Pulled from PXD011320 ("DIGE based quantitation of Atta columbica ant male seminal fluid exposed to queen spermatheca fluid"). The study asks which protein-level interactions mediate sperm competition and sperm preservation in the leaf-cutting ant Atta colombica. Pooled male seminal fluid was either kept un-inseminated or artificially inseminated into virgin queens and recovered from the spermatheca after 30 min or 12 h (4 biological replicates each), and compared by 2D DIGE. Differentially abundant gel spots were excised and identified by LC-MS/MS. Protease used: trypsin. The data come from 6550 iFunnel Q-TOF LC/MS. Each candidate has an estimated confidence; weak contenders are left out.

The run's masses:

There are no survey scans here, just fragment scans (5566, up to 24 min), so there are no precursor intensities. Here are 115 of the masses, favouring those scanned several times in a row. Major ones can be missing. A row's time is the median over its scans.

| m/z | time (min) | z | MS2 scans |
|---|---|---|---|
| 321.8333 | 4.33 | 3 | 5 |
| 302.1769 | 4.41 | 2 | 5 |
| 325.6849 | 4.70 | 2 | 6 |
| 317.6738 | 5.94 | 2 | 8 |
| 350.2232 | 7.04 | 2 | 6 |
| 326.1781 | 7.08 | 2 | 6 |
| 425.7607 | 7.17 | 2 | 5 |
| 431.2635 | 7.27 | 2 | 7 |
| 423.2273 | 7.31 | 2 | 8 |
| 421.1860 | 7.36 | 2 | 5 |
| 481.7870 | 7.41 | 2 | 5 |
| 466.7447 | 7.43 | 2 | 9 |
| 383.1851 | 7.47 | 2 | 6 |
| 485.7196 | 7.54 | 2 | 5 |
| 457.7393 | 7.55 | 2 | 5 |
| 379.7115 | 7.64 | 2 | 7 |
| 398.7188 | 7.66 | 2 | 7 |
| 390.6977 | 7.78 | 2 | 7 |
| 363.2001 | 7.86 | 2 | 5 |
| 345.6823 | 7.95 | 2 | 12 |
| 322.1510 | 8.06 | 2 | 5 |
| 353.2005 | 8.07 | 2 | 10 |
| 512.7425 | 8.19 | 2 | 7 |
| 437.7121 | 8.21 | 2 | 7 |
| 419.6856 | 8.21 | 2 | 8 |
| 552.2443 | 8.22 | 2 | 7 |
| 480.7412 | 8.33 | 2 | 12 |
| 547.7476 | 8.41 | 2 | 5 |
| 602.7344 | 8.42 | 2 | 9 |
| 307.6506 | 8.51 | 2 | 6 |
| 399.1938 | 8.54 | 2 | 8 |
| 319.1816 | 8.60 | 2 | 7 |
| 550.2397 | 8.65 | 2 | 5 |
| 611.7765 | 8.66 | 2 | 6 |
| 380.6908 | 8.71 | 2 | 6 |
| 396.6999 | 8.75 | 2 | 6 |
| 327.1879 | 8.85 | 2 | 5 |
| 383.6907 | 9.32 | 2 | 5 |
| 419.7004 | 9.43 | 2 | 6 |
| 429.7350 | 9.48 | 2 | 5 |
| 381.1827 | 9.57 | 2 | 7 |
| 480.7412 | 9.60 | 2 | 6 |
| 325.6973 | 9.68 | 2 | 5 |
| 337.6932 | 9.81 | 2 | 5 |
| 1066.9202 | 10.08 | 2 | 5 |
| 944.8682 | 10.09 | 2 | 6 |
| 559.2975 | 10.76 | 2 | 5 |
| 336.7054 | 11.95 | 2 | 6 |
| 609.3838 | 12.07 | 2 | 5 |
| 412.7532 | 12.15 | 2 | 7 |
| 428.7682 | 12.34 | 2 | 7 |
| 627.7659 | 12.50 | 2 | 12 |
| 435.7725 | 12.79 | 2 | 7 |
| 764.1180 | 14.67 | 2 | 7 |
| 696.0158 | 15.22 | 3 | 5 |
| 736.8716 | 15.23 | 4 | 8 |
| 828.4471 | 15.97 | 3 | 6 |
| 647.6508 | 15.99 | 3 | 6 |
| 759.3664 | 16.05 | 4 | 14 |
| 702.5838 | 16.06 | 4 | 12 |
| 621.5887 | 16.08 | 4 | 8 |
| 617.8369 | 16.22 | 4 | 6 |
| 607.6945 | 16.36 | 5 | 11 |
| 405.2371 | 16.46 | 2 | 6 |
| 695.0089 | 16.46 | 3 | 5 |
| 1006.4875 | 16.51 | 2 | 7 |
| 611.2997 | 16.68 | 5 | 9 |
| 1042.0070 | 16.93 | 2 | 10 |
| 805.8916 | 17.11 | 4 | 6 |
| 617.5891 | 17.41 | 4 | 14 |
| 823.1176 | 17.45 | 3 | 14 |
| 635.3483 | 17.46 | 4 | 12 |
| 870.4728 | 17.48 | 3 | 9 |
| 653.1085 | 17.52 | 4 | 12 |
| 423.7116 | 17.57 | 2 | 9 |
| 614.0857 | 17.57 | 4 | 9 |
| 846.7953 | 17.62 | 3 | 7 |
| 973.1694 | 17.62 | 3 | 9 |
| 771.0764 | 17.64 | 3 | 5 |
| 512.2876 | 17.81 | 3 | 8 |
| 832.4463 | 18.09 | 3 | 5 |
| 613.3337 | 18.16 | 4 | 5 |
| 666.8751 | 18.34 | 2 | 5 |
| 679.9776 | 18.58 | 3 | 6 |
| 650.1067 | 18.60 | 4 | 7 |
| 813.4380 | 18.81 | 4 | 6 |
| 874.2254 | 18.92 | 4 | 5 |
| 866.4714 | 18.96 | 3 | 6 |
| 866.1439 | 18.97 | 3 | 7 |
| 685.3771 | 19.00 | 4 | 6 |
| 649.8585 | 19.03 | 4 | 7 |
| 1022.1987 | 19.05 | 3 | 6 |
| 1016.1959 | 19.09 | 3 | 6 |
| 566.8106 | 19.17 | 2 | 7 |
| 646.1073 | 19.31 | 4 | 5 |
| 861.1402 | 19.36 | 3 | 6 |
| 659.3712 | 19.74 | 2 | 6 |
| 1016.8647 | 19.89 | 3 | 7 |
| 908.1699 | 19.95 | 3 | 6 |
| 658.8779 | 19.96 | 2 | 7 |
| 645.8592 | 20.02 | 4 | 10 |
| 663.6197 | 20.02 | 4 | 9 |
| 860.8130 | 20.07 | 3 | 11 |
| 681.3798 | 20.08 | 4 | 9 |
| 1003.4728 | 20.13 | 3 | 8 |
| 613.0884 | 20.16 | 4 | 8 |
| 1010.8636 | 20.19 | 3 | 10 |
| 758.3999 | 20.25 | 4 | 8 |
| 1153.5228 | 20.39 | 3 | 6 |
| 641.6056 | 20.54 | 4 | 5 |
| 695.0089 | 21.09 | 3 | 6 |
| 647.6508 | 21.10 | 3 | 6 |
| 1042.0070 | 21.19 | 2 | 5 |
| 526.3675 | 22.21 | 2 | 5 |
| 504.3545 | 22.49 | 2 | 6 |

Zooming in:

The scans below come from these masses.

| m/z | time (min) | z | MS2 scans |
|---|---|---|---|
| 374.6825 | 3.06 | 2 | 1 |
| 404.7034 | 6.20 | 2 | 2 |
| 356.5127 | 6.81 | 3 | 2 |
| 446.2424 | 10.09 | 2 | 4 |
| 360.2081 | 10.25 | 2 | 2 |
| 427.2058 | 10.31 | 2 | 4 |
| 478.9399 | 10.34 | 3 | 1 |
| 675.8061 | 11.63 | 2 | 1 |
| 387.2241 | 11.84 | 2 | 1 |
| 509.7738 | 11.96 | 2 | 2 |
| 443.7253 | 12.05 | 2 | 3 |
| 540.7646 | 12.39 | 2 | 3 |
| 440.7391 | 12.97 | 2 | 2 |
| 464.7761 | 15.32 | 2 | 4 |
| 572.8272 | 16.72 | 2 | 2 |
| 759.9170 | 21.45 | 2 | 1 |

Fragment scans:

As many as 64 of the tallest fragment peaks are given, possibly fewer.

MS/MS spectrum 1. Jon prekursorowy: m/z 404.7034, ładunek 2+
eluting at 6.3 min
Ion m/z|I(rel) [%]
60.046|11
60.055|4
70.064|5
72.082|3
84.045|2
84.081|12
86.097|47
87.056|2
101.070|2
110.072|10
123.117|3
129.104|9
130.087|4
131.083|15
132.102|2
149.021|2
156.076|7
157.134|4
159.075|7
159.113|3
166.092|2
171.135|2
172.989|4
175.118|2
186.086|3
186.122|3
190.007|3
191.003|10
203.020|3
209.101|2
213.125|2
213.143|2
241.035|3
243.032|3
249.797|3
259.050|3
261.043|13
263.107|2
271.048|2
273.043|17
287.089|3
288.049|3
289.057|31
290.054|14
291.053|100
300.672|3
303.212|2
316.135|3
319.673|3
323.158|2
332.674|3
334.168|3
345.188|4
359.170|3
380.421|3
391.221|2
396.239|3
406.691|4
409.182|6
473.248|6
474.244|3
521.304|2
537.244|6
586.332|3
Best match: SAIQSM[Oxidation]R
Match confidence: 35%
Alternatives: none found
Explained peaks: 60.046 is S immonium, 84.045 is Q-NH3 immonium, 86.097 is L/I immonium, 101.070 is Q immonium, 131.083 is a2, 159.075 is b2, 175.118 is y1, 345.188 is y3-CH4SO, 409.182 is y3, 473.248 is y4-CH4SO, 537.244 is y4, 586.332 is y5-CH4SO

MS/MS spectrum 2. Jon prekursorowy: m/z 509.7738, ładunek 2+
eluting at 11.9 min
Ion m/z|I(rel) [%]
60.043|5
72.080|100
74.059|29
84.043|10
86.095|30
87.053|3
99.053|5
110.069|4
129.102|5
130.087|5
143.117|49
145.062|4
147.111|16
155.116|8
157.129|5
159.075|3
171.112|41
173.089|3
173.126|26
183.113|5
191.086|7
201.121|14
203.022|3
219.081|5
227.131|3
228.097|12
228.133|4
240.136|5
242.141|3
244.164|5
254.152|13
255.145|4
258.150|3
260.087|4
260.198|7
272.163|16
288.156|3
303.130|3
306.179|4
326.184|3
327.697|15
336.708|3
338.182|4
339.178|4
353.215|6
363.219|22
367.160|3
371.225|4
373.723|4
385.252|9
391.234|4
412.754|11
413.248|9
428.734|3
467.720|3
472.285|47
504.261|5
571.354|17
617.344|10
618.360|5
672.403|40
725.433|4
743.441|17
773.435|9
Best match: GSTGVIEDIK
Match confidence: 90%
Alternatives: none found
Explained peaks: 60.043 is S immonium, 72.080 is V immonium, 74.059 is T immonium, 84.043 is E-H2O immonium, 86.095 is L/I immonium, 129.102 is y1-H2O, 130.087 is y1-NH3, 145.062 is b2, 147.111 is y1, 228.097 is b3-H2O, 260.198 is y2, 303.130 is b4, 371.225 is int(TGVI), 428.734 is y8-H2O^2, 504.261 is y4, 617.344 is y5, 773.435 is y7

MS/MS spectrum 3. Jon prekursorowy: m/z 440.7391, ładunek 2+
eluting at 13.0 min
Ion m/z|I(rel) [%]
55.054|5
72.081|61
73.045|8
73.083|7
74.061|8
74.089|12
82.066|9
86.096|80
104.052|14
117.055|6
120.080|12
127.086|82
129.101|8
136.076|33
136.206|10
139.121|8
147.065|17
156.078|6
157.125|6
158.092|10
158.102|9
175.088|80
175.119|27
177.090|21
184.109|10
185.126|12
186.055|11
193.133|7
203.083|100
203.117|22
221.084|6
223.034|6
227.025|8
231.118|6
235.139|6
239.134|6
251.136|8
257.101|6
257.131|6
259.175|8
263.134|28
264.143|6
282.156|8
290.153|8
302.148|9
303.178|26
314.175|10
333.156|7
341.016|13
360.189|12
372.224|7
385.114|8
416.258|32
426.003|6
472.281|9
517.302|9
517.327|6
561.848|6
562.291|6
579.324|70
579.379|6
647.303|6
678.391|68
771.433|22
Best match: AMVYLGAR
Match confidence: 98%
Alternatives: none found
Explained peaks: 72.081 is V immonium, 73.083 is V immonium 13C, 86.096 is L/I immonium, 104.052 is M immonium, 136.076 is Y immonium, 158.092 is y1-NH3, 175.088 is a2, 175.119 is y1, 203.083 is b2, 231.118 is int(MV), 302.148 is b3, 303.178 is y3, 416.258 is y4, 562.291 is y5-NH3, 579.324 is y5, 678.391 is y6

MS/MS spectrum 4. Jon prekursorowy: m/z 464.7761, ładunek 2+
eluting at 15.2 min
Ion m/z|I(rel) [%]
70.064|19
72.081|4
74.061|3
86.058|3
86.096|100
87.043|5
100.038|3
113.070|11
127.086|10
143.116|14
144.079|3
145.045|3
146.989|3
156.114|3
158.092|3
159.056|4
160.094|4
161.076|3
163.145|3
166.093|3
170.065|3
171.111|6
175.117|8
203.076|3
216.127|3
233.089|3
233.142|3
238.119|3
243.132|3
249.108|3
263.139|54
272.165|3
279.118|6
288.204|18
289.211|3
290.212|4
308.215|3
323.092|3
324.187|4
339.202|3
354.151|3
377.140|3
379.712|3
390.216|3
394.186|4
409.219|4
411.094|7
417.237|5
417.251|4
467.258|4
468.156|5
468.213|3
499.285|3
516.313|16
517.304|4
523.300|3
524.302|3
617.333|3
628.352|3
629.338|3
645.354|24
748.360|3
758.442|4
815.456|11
Best match: LGIEVELR
Match confidence: 99%
Alternatives: none found
Explained peaks: 72.081 is V immonium, 86.096 is L/I immonium, 143.116 is a2, 158.092 is y1-NH3, 171.111 is b2, 175.117 is y1, 243.132 is int(IE), 288.204 is y2, 417.251 is y3, 499.285 is y4-NH3, 516.313 is y4, 645.354 is y5, 758.442 is y6, 815.456 is y7

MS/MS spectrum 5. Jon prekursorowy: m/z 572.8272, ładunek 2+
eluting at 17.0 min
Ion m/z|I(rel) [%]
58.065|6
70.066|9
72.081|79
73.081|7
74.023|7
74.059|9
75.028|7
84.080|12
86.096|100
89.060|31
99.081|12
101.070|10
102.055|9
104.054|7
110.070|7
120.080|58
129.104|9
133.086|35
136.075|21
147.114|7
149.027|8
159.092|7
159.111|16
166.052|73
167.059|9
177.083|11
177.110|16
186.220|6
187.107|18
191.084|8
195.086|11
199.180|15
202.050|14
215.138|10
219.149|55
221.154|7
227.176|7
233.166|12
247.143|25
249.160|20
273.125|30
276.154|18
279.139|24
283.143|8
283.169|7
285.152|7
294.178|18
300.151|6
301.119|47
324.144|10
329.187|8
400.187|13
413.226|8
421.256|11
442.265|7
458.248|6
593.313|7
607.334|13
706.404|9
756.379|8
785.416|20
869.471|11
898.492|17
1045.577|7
Best match: VFINTIYFK
Match confidence: 50%
Alternatives: none found
Explained peaks: 72.081 is V immonium, 74.059 is T immonium, 84.080 is K-NH3 immonium, 86.096 is L/I immonium, 120.080 is F immonium, 136.075 is Y immonium, 147.114 is y1, 219.149 is a2, 247.143 is b2, 294.178 is y2, 442.265 is int(INTI), 785.416 is y6, 898.492 is y7, 1045.577 is y8

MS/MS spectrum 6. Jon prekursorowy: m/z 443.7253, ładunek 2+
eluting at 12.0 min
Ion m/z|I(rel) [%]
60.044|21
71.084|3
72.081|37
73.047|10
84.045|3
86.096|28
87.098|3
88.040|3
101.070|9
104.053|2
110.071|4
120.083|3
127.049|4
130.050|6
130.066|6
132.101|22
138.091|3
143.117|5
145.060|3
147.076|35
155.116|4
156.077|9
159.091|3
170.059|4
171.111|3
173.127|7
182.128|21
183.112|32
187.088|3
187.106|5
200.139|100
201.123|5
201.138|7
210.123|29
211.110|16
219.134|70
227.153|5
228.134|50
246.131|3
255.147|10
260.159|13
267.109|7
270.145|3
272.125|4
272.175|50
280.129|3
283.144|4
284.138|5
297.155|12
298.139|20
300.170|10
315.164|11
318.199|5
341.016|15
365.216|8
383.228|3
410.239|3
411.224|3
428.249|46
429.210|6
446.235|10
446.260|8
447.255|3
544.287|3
Best match: GDVAFIQH
Match confidence: 35%
Alternatives: none found
Explained peaks: 72.081 is V immonium, 84.045 is Q-NH3 immonium, 86.096 is L/I immonium, 88.040 is D immonium, 101.070 is Q immonium, 110.071 is H immonium, 120.083 is F immonium, 145.060 is a2, 156.077 is y1, 267.109 is y2-NH3, 272.125 is b3, 284.138 is y2, 544.287 is y4

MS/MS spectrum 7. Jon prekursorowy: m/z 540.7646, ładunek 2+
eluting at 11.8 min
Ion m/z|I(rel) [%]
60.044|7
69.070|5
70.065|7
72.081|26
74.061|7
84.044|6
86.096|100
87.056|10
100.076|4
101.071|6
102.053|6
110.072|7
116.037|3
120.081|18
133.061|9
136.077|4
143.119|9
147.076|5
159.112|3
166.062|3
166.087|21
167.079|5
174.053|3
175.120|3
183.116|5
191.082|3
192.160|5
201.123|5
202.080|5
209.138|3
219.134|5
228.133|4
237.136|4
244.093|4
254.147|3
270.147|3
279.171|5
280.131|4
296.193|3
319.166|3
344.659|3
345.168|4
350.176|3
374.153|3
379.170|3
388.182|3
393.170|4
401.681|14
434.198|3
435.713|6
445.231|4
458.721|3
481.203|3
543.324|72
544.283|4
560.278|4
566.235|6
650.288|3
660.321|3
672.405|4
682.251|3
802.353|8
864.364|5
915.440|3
Best match: VHHANENIF
Match confidence: 95%
Alternatives: none found
Explained peaks: 72.081 is V immonium, 84.044 is E-H2O immonium, 86.096 is L/I immonium, 87.056 is N immonium, 110.072 is H immonium, 120.081 is F immonium, 166.087 is y1, 209.138 is a2, 228.133 is int(NI), 237.136 is b2, 244.093 is int(NE), 279.171 is y2, 344.659 is b6^2, 393.170 is b7-NH3^2, 401.681 is b7^2, 445.231 is b4, 802.353 is b7, 915.440 is b8

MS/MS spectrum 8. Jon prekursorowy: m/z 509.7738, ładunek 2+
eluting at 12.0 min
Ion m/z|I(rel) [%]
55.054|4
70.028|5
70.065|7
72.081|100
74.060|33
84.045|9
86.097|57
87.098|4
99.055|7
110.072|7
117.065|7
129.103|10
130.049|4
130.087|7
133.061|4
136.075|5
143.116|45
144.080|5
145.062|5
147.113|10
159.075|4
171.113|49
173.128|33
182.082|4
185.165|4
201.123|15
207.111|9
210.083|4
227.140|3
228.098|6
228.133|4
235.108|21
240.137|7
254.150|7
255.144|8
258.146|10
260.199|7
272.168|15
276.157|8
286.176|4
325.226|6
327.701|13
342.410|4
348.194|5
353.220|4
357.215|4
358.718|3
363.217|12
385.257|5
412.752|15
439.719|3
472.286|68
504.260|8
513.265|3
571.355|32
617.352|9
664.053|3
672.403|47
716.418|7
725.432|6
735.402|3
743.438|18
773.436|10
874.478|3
Same precursor as scan 2 and at about the same time. Shared peaks include scan 2's b2, y1, y2, y4, y5 and y7.
Best match: GSTGVIEDIK
Match confidence: 90%
Alternatives: none found
Explained peaks: 72.081 is V immonium, 74.060 is T immonium, 84.045 is E-H2O immonium, 86.097 is L/I immonium, 117.065 is a2, 129.103 is y1-H2O, 130.087 is y1-NH3, 145.062 is b2, 147.113 is y1, 228.098 is b3-H2O, 258.146 is int(TGV), 260.199 is y2, 357.215 is y3-H2O, 358.718 is y6^2, 504.260 is y4, 617.352 is y5, 716.418 is y6, 773.436 is y7, 874.478 is y8

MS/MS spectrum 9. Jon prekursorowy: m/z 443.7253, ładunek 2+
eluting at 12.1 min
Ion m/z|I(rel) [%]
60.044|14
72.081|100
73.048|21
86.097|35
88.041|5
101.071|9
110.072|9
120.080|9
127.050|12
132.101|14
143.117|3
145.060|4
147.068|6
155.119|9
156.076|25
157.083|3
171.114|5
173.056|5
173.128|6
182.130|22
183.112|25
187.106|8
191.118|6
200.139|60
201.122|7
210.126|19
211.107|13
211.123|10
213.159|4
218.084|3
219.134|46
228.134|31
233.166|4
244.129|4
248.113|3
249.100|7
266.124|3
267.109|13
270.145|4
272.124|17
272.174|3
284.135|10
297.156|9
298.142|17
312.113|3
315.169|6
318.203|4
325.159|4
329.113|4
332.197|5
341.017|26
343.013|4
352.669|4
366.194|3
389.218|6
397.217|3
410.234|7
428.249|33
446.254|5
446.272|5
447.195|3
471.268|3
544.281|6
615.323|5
Best match: GDVAFIQH
Match confidence: 90%
Alternatives: none found
Explained peaks: 72.081 is V immonium, 86.097 is L/I immonium, 101.071 is Q immonium, 110.072 is H immonium, 120.080 is F immonium, 145.060 is a2, 156.076 is y1, 173.056 is b2, 244.129 is a3, 266.124 is y2-H2O, 267.109 is y2-NH3, 272.124 is b3, 284.135 is y2, 332.197 is int(AFI), 389.218 is int(FIQ), 397.217 is y3, 544.281 is y4, 615.323 is y5

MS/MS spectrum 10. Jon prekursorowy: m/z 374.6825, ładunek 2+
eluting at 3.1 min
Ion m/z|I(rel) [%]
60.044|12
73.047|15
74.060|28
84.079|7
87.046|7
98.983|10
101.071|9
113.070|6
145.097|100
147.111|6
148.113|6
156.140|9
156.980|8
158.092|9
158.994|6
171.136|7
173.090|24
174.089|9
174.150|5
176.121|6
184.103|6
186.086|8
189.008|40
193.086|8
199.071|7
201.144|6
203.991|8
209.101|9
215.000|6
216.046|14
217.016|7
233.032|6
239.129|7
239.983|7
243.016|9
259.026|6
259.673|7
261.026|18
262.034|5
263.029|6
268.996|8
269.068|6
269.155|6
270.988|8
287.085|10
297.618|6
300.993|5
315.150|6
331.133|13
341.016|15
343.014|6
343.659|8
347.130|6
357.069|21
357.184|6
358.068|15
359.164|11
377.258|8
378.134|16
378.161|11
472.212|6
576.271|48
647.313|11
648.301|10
Best match: no confident match

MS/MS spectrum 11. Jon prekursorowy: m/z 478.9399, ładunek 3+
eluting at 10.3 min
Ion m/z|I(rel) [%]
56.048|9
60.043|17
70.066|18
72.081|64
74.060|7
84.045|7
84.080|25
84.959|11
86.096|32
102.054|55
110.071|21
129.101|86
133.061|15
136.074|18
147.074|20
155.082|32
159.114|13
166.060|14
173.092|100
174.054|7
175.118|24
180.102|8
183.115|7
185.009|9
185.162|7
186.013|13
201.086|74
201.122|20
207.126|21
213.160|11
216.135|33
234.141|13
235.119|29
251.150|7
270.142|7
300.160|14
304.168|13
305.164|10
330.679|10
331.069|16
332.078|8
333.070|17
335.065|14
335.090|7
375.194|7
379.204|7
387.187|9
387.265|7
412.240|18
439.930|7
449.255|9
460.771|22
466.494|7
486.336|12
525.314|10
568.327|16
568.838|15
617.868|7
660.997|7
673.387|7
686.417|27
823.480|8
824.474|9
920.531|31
Best match: AEVSKPHAEVVLR
Match confidence: 99%
Alternatives: none found
Explained peaks: 70.066 is P immonium, 72.081 is V immonium, 84.045 is E-H2O immonium, 84.080 is K-NH3 immonium, 86.096 is L/I immonium, 102.054 is E immonium, 110.071 is H immonium, 173.092 is a2, 175.118 is y1, 185.162 is int(VL-CO), 201.086 is b2, 213.160 is int(VL), 216.135 is int(SK), 235.119 is int(PH), 300.160 is b3, 375.194 is b7^2, 387.187 is b4, 387.265 is y3, 412.240 is y7^2, 460.771 is y8^2, 486.336 is y4, 568.327 is y10^2, 617.868 is y11^2, 673.387 is y12-H2O^2, 686.417 is y6, 823.480 is y7, 920.531 is y8

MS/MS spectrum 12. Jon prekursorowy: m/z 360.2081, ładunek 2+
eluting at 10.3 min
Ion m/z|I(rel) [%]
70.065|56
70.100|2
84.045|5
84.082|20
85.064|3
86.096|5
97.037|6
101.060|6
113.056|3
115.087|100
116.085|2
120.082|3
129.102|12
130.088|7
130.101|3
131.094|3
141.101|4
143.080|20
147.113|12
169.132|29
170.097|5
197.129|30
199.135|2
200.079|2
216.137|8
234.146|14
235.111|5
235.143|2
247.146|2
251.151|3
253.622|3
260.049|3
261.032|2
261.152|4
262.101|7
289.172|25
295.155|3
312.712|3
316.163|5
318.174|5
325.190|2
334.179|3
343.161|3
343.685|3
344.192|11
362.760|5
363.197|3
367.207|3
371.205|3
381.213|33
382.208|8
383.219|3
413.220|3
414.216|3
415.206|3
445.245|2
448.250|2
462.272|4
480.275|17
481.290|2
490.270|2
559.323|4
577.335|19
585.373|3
Best match: AAPVFSK
Match confidence: 98%
Alternatives: none found
Explained peaks: 70.065 is P immonium, 84.082 is K-NH3 immonium, 115.087 is a2, 120.082 is F immonium, 129.102 is y1-H2O, 130.088 is y1-NH3, 143.080 is b2, 147.113 is y1, 169.132 is int(PV-CO), 197.129 is int(PV), 216.137 is y2-H2O, 234.146 is y2, 247.146 is int(VF), 289.172 is y5^2, 363.197 is y3-H2O, 381.213 is y3, 462.272 is y4-H2O, 480.275 is y4, 559.323 is y5-H2O, 577.335 is y5

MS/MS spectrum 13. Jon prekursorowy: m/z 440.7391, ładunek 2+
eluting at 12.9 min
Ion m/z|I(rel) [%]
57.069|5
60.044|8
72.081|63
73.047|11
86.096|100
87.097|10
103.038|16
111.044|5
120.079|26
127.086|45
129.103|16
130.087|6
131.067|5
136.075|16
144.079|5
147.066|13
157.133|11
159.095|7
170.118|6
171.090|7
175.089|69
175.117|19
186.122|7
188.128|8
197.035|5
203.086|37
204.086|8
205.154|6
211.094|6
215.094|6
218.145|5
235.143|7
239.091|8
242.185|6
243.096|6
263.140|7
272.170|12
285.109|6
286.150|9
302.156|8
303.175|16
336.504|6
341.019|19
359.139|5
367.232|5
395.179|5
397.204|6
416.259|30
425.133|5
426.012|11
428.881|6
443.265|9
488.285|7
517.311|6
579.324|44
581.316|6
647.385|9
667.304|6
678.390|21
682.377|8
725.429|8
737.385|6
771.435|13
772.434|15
The same precursor as scan 3 and at about the same time. Recurring here: that scan's b2, b3, y1, y3, y4, y5 and y6.
Best match: AMVYLGAR
Match confidence: 98%
Alternatives: none found
Explained peaks: 72.081 is V immonium, 86.096 is L/I immonium, 136.075 is Y immonium, 175.089 is a2, 175.117 is y1, 203.086 is b2, 235.143 is int(VY-CO), 263.140 is int(VY), 286.150 is y3-NH3, 302.156 is b3, 303.175 is y3, 416.259 is y4, 579.324 is y5, 678.390 is y6

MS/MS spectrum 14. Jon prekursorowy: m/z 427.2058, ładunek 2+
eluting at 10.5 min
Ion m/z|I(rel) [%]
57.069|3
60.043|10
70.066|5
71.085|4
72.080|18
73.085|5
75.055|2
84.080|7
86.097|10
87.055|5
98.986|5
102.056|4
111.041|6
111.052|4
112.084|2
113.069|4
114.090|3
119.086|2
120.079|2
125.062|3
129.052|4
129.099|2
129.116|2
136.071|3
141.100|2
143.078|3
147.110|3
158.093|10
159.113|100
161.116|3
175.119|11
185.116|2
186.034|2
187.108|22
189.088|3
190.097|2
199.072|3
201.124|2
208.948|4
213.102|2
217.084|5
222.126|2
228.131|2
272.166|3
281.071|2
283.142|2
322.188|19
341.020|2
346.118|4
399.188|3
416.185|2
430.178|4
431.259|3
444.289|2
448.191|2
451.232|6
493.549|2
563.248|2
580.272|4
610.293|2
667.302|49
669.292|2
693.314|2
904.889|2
Best match: SVSEEFR
Match confidence: 98%
Alternatives: none found
Explained peaks: 60.043 is a1, 72.080 is V immonium, 102.056 is E immonium, 120.079 is F immonium, 158.093 is y1-NH3, 159.113 is a2, 175.119 is y1, 187.108 is b2, 189.088 is int(SE-CO), 199.072 is int(SE-H2O), 217.084 is int(SE), 322.188 is y2, 451.232 is y3, 563.248 is y4-NH3, 580.272 is y4, 667.302 is y5

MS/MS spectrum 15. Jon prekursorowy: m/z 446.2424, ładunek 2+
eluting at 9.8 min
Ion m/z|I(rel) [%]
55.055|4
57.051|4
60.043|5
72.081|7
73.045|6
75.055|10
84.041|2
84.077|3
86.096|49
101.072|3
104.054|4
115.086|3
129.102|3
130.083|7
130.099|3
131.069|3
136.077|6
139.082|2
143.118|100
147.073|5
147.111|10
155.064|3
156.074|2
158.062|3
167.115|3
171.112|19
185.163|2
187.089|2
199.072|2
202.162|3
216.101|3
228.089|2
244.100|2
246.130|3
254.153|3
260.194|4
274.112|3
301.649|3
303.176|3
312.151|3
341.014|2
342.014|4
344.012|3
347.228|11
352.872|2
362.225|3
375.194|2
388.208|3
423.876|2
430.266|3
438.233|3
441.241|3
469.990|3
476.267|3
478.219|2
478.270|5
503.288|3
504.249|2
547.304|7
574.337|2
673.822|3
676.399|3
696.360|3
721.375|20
Best match: GISSAESLK
Match confidence: 99%
Alternatives: none found
Explained peaks: 60.043 is S immonium, 86.096 is L/I immonium, 129.102 is y1-H2O, 130.083 is y1-NH3, 143.118 is a2, 147.111 is y1, 171.112 is b2, 260.194 is y2, 347.228 is y3, 476.267 is y4, 547.304 is y5, 721.375 is y7

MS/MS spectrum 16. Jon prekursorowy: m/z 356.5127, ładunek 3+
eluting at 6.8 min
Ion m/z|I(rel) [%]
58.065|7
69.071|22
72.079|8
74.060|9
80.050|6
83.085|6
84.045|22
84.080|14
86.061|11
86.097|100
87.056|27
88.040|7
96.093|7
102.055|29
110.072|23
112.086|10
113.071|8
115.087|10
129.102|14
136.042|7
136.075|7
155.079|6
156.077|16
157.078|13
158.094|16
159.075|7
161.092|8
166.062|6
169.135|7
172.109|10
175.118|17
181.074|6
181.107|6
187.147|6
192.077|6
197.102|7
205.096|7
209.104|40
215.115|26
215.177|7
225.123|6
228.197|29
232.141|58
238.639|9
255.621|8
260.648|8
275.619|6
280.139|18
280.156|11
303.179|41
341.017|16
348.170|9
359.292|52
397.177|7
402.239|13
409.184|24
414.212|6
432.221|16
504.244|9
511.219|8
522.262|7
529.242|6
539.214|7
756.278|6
Best match: AHAEINEAGR
Match confidence: 99%
Alternatives: none found
Explained peaks: 84.045 is E-H2O immonium, 86.097 is L/I immonium, 87.056 is N immonium, 102.055 is E immonium, 110.072 is H immonium, 112.086 is R-NH3 immonium, 158.094 is y1-NH3, 175.118 is y1, 181.107 is a2, 205.096 is b4^2, 209.104 is b2, 215.115 is y2-NH3, 232.141 is y2, 280.139 is b3, 303.179 is y3, 409.184 is b4, 414.212 is y4-H2O, 432.221 is y4, 522.262 is b5, 529.242 is y5-NH3

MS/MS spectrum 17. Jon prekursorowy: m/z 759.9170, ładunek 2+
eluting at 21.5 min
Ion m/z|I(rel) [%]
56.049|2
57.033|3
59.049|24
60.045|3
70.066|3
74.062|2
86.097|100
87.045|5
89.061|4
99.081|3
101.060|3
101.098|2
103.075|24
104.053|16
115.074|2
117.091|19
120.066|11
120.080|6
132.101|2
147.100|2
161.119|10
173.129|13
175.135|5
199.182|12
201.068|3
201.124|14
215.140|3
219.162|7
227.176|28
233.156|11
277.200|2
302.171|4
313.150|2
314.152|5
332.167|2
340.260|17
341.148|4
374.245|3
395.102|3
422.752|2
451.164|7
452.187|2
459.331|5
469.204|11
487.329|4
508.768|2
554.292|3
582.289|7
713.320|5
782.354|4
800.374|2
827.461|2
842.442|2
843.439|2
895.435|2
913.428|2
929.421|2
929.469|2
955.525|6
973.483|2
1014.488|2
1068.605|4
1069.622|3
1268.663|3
Best match: LLLFPNEQLMSLT
Match confidence: 99%
Alternatives: none found
Explained peaks: 60.045 is S immonium, 70.066 is P immonium, 86.097 is L/I immonium, 104.053 is M immonium, 120.066 is y1, 120.080 is F immonium, 173.129 is int(SL-CO), 199.182 is a2, 201.124 is int(SL), 215.140 is y2-H2O, 227.176 is b2, 302.171 is y3-H2O, 314.152 is int(LMS-H2O), 332.167 is int(LMS), 340.260 is b3, 341.148 is int(PNE), 374.245 is int(LLF), 459.331 is a4, 469.204 is int(PNEQ), 487.329 is b4, 582.289 is int(PNEQL), 827.461 is b7, 955.525 is b8, 1014.488 is y9-H2O, 1068.605 is b9, 1268.663 is b11-H2O

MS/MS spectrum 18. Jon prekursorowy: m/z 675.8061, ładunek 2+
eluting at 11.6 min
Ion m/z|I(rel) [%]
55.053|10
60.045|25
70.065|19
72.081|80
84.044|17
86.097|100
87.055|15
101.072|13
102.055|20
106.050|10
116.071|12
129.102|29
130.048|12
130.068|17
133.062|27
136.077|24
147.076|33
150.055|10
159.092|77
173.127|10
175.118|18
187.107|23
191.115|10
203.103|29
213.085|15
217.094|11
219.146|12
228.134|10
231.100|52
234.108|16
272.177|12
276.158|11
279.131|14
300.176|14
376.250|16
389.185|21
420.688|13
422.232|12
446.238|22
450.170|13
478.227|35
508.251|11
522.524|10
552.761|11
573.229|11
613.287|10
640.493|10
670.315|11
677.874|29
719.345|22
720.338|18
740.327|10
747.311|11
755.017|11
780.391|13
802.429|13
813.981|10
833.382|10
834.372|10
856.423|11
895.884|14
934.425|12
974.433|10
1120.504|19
Best match: TEWTNPNTMEK
Match confidence: 99%
Alternatives: none found
Explained peaks: 70.065 is P immonium, 84.044 is E-H2O immonium, 87.055 is N immonium, 102.055 is E immonium, 129.102 is y1-H2O, 159.092 is W immonium, 203.103 is a2, 213.085 is b2-H2O, 231.100 is b2, 276.158 is y2, 389.185 is a3, 508.251 is y4, 719.345 is y6, 833.382 is y7, 934.425 is y8, 1120.504 is y9

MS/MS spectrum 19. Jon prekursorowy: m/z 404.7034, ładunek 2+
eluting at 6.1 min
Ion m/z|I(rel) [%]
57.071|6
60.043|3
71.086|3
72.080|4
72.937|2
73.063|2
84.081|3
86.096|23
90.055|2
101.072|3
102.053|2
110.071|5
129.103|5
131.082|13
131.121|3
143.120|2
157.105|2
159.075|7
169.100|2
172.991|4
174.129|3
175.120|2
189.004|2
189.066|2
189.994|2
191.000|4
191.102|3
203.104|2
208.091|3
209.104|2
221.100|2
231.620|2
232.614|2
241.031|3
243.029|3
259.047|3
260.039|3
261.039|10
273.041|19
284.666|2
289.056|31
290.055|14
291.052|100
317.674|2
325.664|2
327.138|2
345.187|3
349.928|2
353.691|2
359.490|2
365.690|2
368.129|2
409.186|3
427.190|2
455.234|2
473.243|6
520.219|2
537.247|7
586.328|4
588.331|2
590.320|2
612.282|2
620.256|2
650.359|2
Best match: SAIQSM[Oxidation]R
Match confidence: 50%
Alternatives: none found
Explained peaks: 60.043 is a1, 86.096 is L/I immonium, 101.072 is Q immonium, 131.082 is a2, 159.075 is b2, 175.120 is y1, 325.664 is y5^2, 345.187 is y3-CH4SO, 409.186 is y3, 473.243 is y4-CH4SO, 520.219 is y4-NH3, 537.247 is y4, 586.328 is y5-CH4SO

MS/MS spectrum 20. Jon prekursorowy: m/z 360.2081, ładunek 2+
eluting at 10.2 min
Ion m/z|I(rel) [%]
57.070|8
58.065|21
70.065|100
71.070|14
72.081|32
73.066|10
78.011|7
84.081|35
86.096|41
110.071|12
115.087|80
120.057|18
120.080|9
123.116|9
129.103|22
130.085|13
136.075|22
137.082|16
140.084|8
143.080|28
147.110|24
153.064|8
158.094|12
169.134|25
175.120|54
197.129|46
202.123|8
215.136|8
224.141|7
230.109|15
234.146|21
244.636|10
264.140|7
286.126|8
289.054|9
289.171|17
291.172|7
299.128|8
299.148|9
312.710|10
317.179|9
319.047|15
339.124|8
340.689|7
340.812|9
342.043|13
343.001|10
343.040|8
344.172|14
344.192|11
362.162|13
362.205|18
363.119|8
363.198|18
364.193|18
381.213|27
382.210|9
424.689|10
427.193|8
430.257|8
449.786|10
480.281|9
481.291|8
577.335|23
Same precursor as scan 12 and at about the same time. Recurring here: scan 12's b2, y2, y3, y4, y5 and y5^2.
Best match: AAPVFSK
Match confidence: 90%
Alternatives: none found
Explained peaks: 70.065 is P immonium, 71.070 is P immonium 13C, 72.081 is V immonium, 84.081 is K-NH3 immonium, 115.087 is a2, 120.080 is F immonium, 129.103 is y1-H2O, 130.085 is y1-NH3, 143.080 is b2, 234.146 is y2, 289.171 is y5^2, 381.213 is y3, 480.281 is y4, 577.335 is y5

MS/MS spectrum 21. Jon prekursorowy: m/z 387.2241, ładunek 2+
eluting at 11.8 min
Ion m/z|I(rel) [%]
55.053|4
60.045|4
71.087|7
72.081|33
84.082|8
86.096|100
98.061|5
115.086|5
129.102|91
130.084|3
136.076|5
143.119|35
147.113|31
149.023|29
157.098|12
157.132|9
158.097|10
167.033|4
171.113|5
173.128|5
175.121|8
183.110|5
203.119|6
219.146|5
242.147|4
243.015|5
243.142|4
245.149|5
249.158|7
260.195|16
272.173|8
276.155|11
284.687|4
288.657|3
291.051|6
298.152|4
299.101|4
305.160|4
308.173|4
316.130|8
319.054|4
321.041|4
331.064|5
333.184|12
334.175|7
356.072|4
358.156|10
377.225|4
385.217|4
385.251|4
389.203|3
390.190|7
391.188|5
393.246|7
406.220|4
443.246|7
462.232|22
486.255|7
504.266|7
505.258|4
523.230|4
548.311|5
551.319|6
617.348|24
Against scan 2, this peptide measures about 245.10 Da lighter. Recurring here: that scan's y1, y2, y4 and y5.
Best match: GVIEDIK
Match confidence: 90%
Alternatives: none found
Explained peaks: 72.081 is V immonium, 86.096 is L/I immonium, 129.102 is a2, 130.084 is y1-NH3, 147.113 is y1, 157.098 is b2, 260.195 is y2, 486.255 is y4-H2O, 504.266 is y4, 617.348 is y5

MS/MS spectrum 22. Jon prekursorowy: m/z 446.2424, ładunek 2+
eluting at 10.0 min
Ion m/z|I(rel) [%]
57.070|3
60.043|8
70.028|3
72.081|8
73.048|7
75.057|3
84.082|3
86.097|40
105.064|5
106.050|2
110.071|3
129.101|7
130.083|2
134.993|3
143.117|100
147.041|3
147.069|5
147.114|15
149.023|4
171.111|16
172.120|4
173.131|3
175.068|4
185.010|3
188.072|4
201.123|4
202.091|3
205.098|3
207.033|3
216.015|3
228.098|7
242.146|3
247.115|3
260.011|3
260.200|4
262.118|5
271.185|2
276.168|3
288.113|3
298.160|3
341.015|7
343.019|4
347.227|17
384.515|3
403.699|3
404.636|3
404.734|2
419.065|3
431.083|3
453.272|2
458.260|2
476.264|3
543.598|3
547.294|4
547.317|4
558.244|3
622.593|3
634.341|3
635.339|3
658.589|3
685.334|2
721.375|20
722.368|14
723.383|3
The same precursor as scan 15 and at about the same time. The peaks in common include scan 15's b2, y1, y2, y3, y4, y5 and y7.
Best match: GISSAESLK
Match confidence: 99%
Alternatives: none found
Explained peaks: 84.082 is K-NH3 immonium, 86.097 is L/I immonium, 129.101 is y1-H2O, 143.117 is a2, 147.114 is y1, 171.111 is b2, 201.123 is int(IS), 260.200 is y2, 347.227 is y3, 458.260 is y4-H2O, 476.264 is y4, 547.317 is y5, 634.341 is y6, 721.375 is y7

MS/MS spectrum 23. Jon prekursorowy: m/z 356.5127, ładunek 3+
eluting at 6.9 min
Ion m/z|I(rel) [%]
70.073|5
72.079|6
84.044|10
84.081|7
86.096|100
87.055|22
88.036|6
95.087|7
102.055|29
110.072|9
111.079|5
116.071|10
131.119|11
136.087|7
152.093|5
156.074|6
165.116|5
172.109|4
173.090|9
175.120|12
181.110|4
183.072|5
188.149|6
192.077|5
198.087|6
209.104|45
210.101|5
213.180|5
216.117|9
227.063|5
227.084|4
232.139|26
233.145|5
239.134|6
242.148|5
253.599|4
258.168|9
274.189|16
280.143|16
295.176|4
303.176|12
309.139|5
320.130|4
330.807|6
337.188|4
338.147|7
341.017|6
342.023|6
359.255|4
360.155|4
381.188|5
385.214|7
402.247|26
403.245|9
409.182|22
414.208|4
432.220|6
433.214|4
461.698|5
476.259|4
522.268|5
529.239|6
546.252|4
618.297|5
Same precursor as scan 16 and at about the same time. Shared peaks include scan 16's b2, b3, b4, b5, y1, y2, y3 and y4.
Best match: AHAEINEAGR
Match confidence: 99%
Alternatives: none found
Explained peaks: 84.044 is E-H2O immonium, 86.096 is L/I immonium, 87.055 is N immonium, 102.055 is E immonium, 110.072 is H immonium, 152.093 is y3^2, 175.120 is y1, 181.110 is a2, 209.104 is b2, 232.139 is y2, 280.143 is b3, 303.176 is y3, 338.147 is int(HAE), 381.188 is a4, 409.182 is b4, 414.208 is y4-H2O, 432.220 is y4, 522.268 is b5, 529.239 is y5-NH3, 618.297 is b6-H2O

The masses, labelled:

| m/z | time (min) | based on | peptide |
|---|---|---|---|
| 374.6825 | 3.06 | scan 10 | not assigned |
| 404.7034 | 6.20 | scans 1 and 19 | SAIQSM[Oxidation]R (uncertain) |
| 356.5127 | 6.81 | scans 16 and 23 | AHAEINEAGR |
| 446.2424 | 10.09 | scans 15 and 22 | GISSAESLK |
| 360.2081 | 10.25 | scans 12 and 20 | AAPVFSK |
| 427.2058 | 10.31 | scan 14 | SVSEEFR |
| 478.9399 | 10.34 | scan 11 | AEVSKPHAEVVLR |
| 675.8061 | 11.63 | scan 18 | TEWTNPNTMEK |
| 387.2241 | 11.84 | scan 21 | GVIEDIK |
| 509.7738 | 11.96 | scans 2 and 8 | GSTGVIEDIK |
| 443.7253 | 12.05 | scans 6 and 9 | GDVAFIQH |
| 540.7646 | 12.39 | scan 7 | VHHANENIF |
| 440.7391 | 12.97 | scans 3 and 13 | AMVYLGAR |
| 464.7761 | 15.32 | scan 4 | LGIEVELR |
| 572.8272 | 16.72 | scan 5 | VFINTIYFK (uncertain) |
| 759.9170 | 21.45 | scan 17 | LLLFPNEQLMSLT |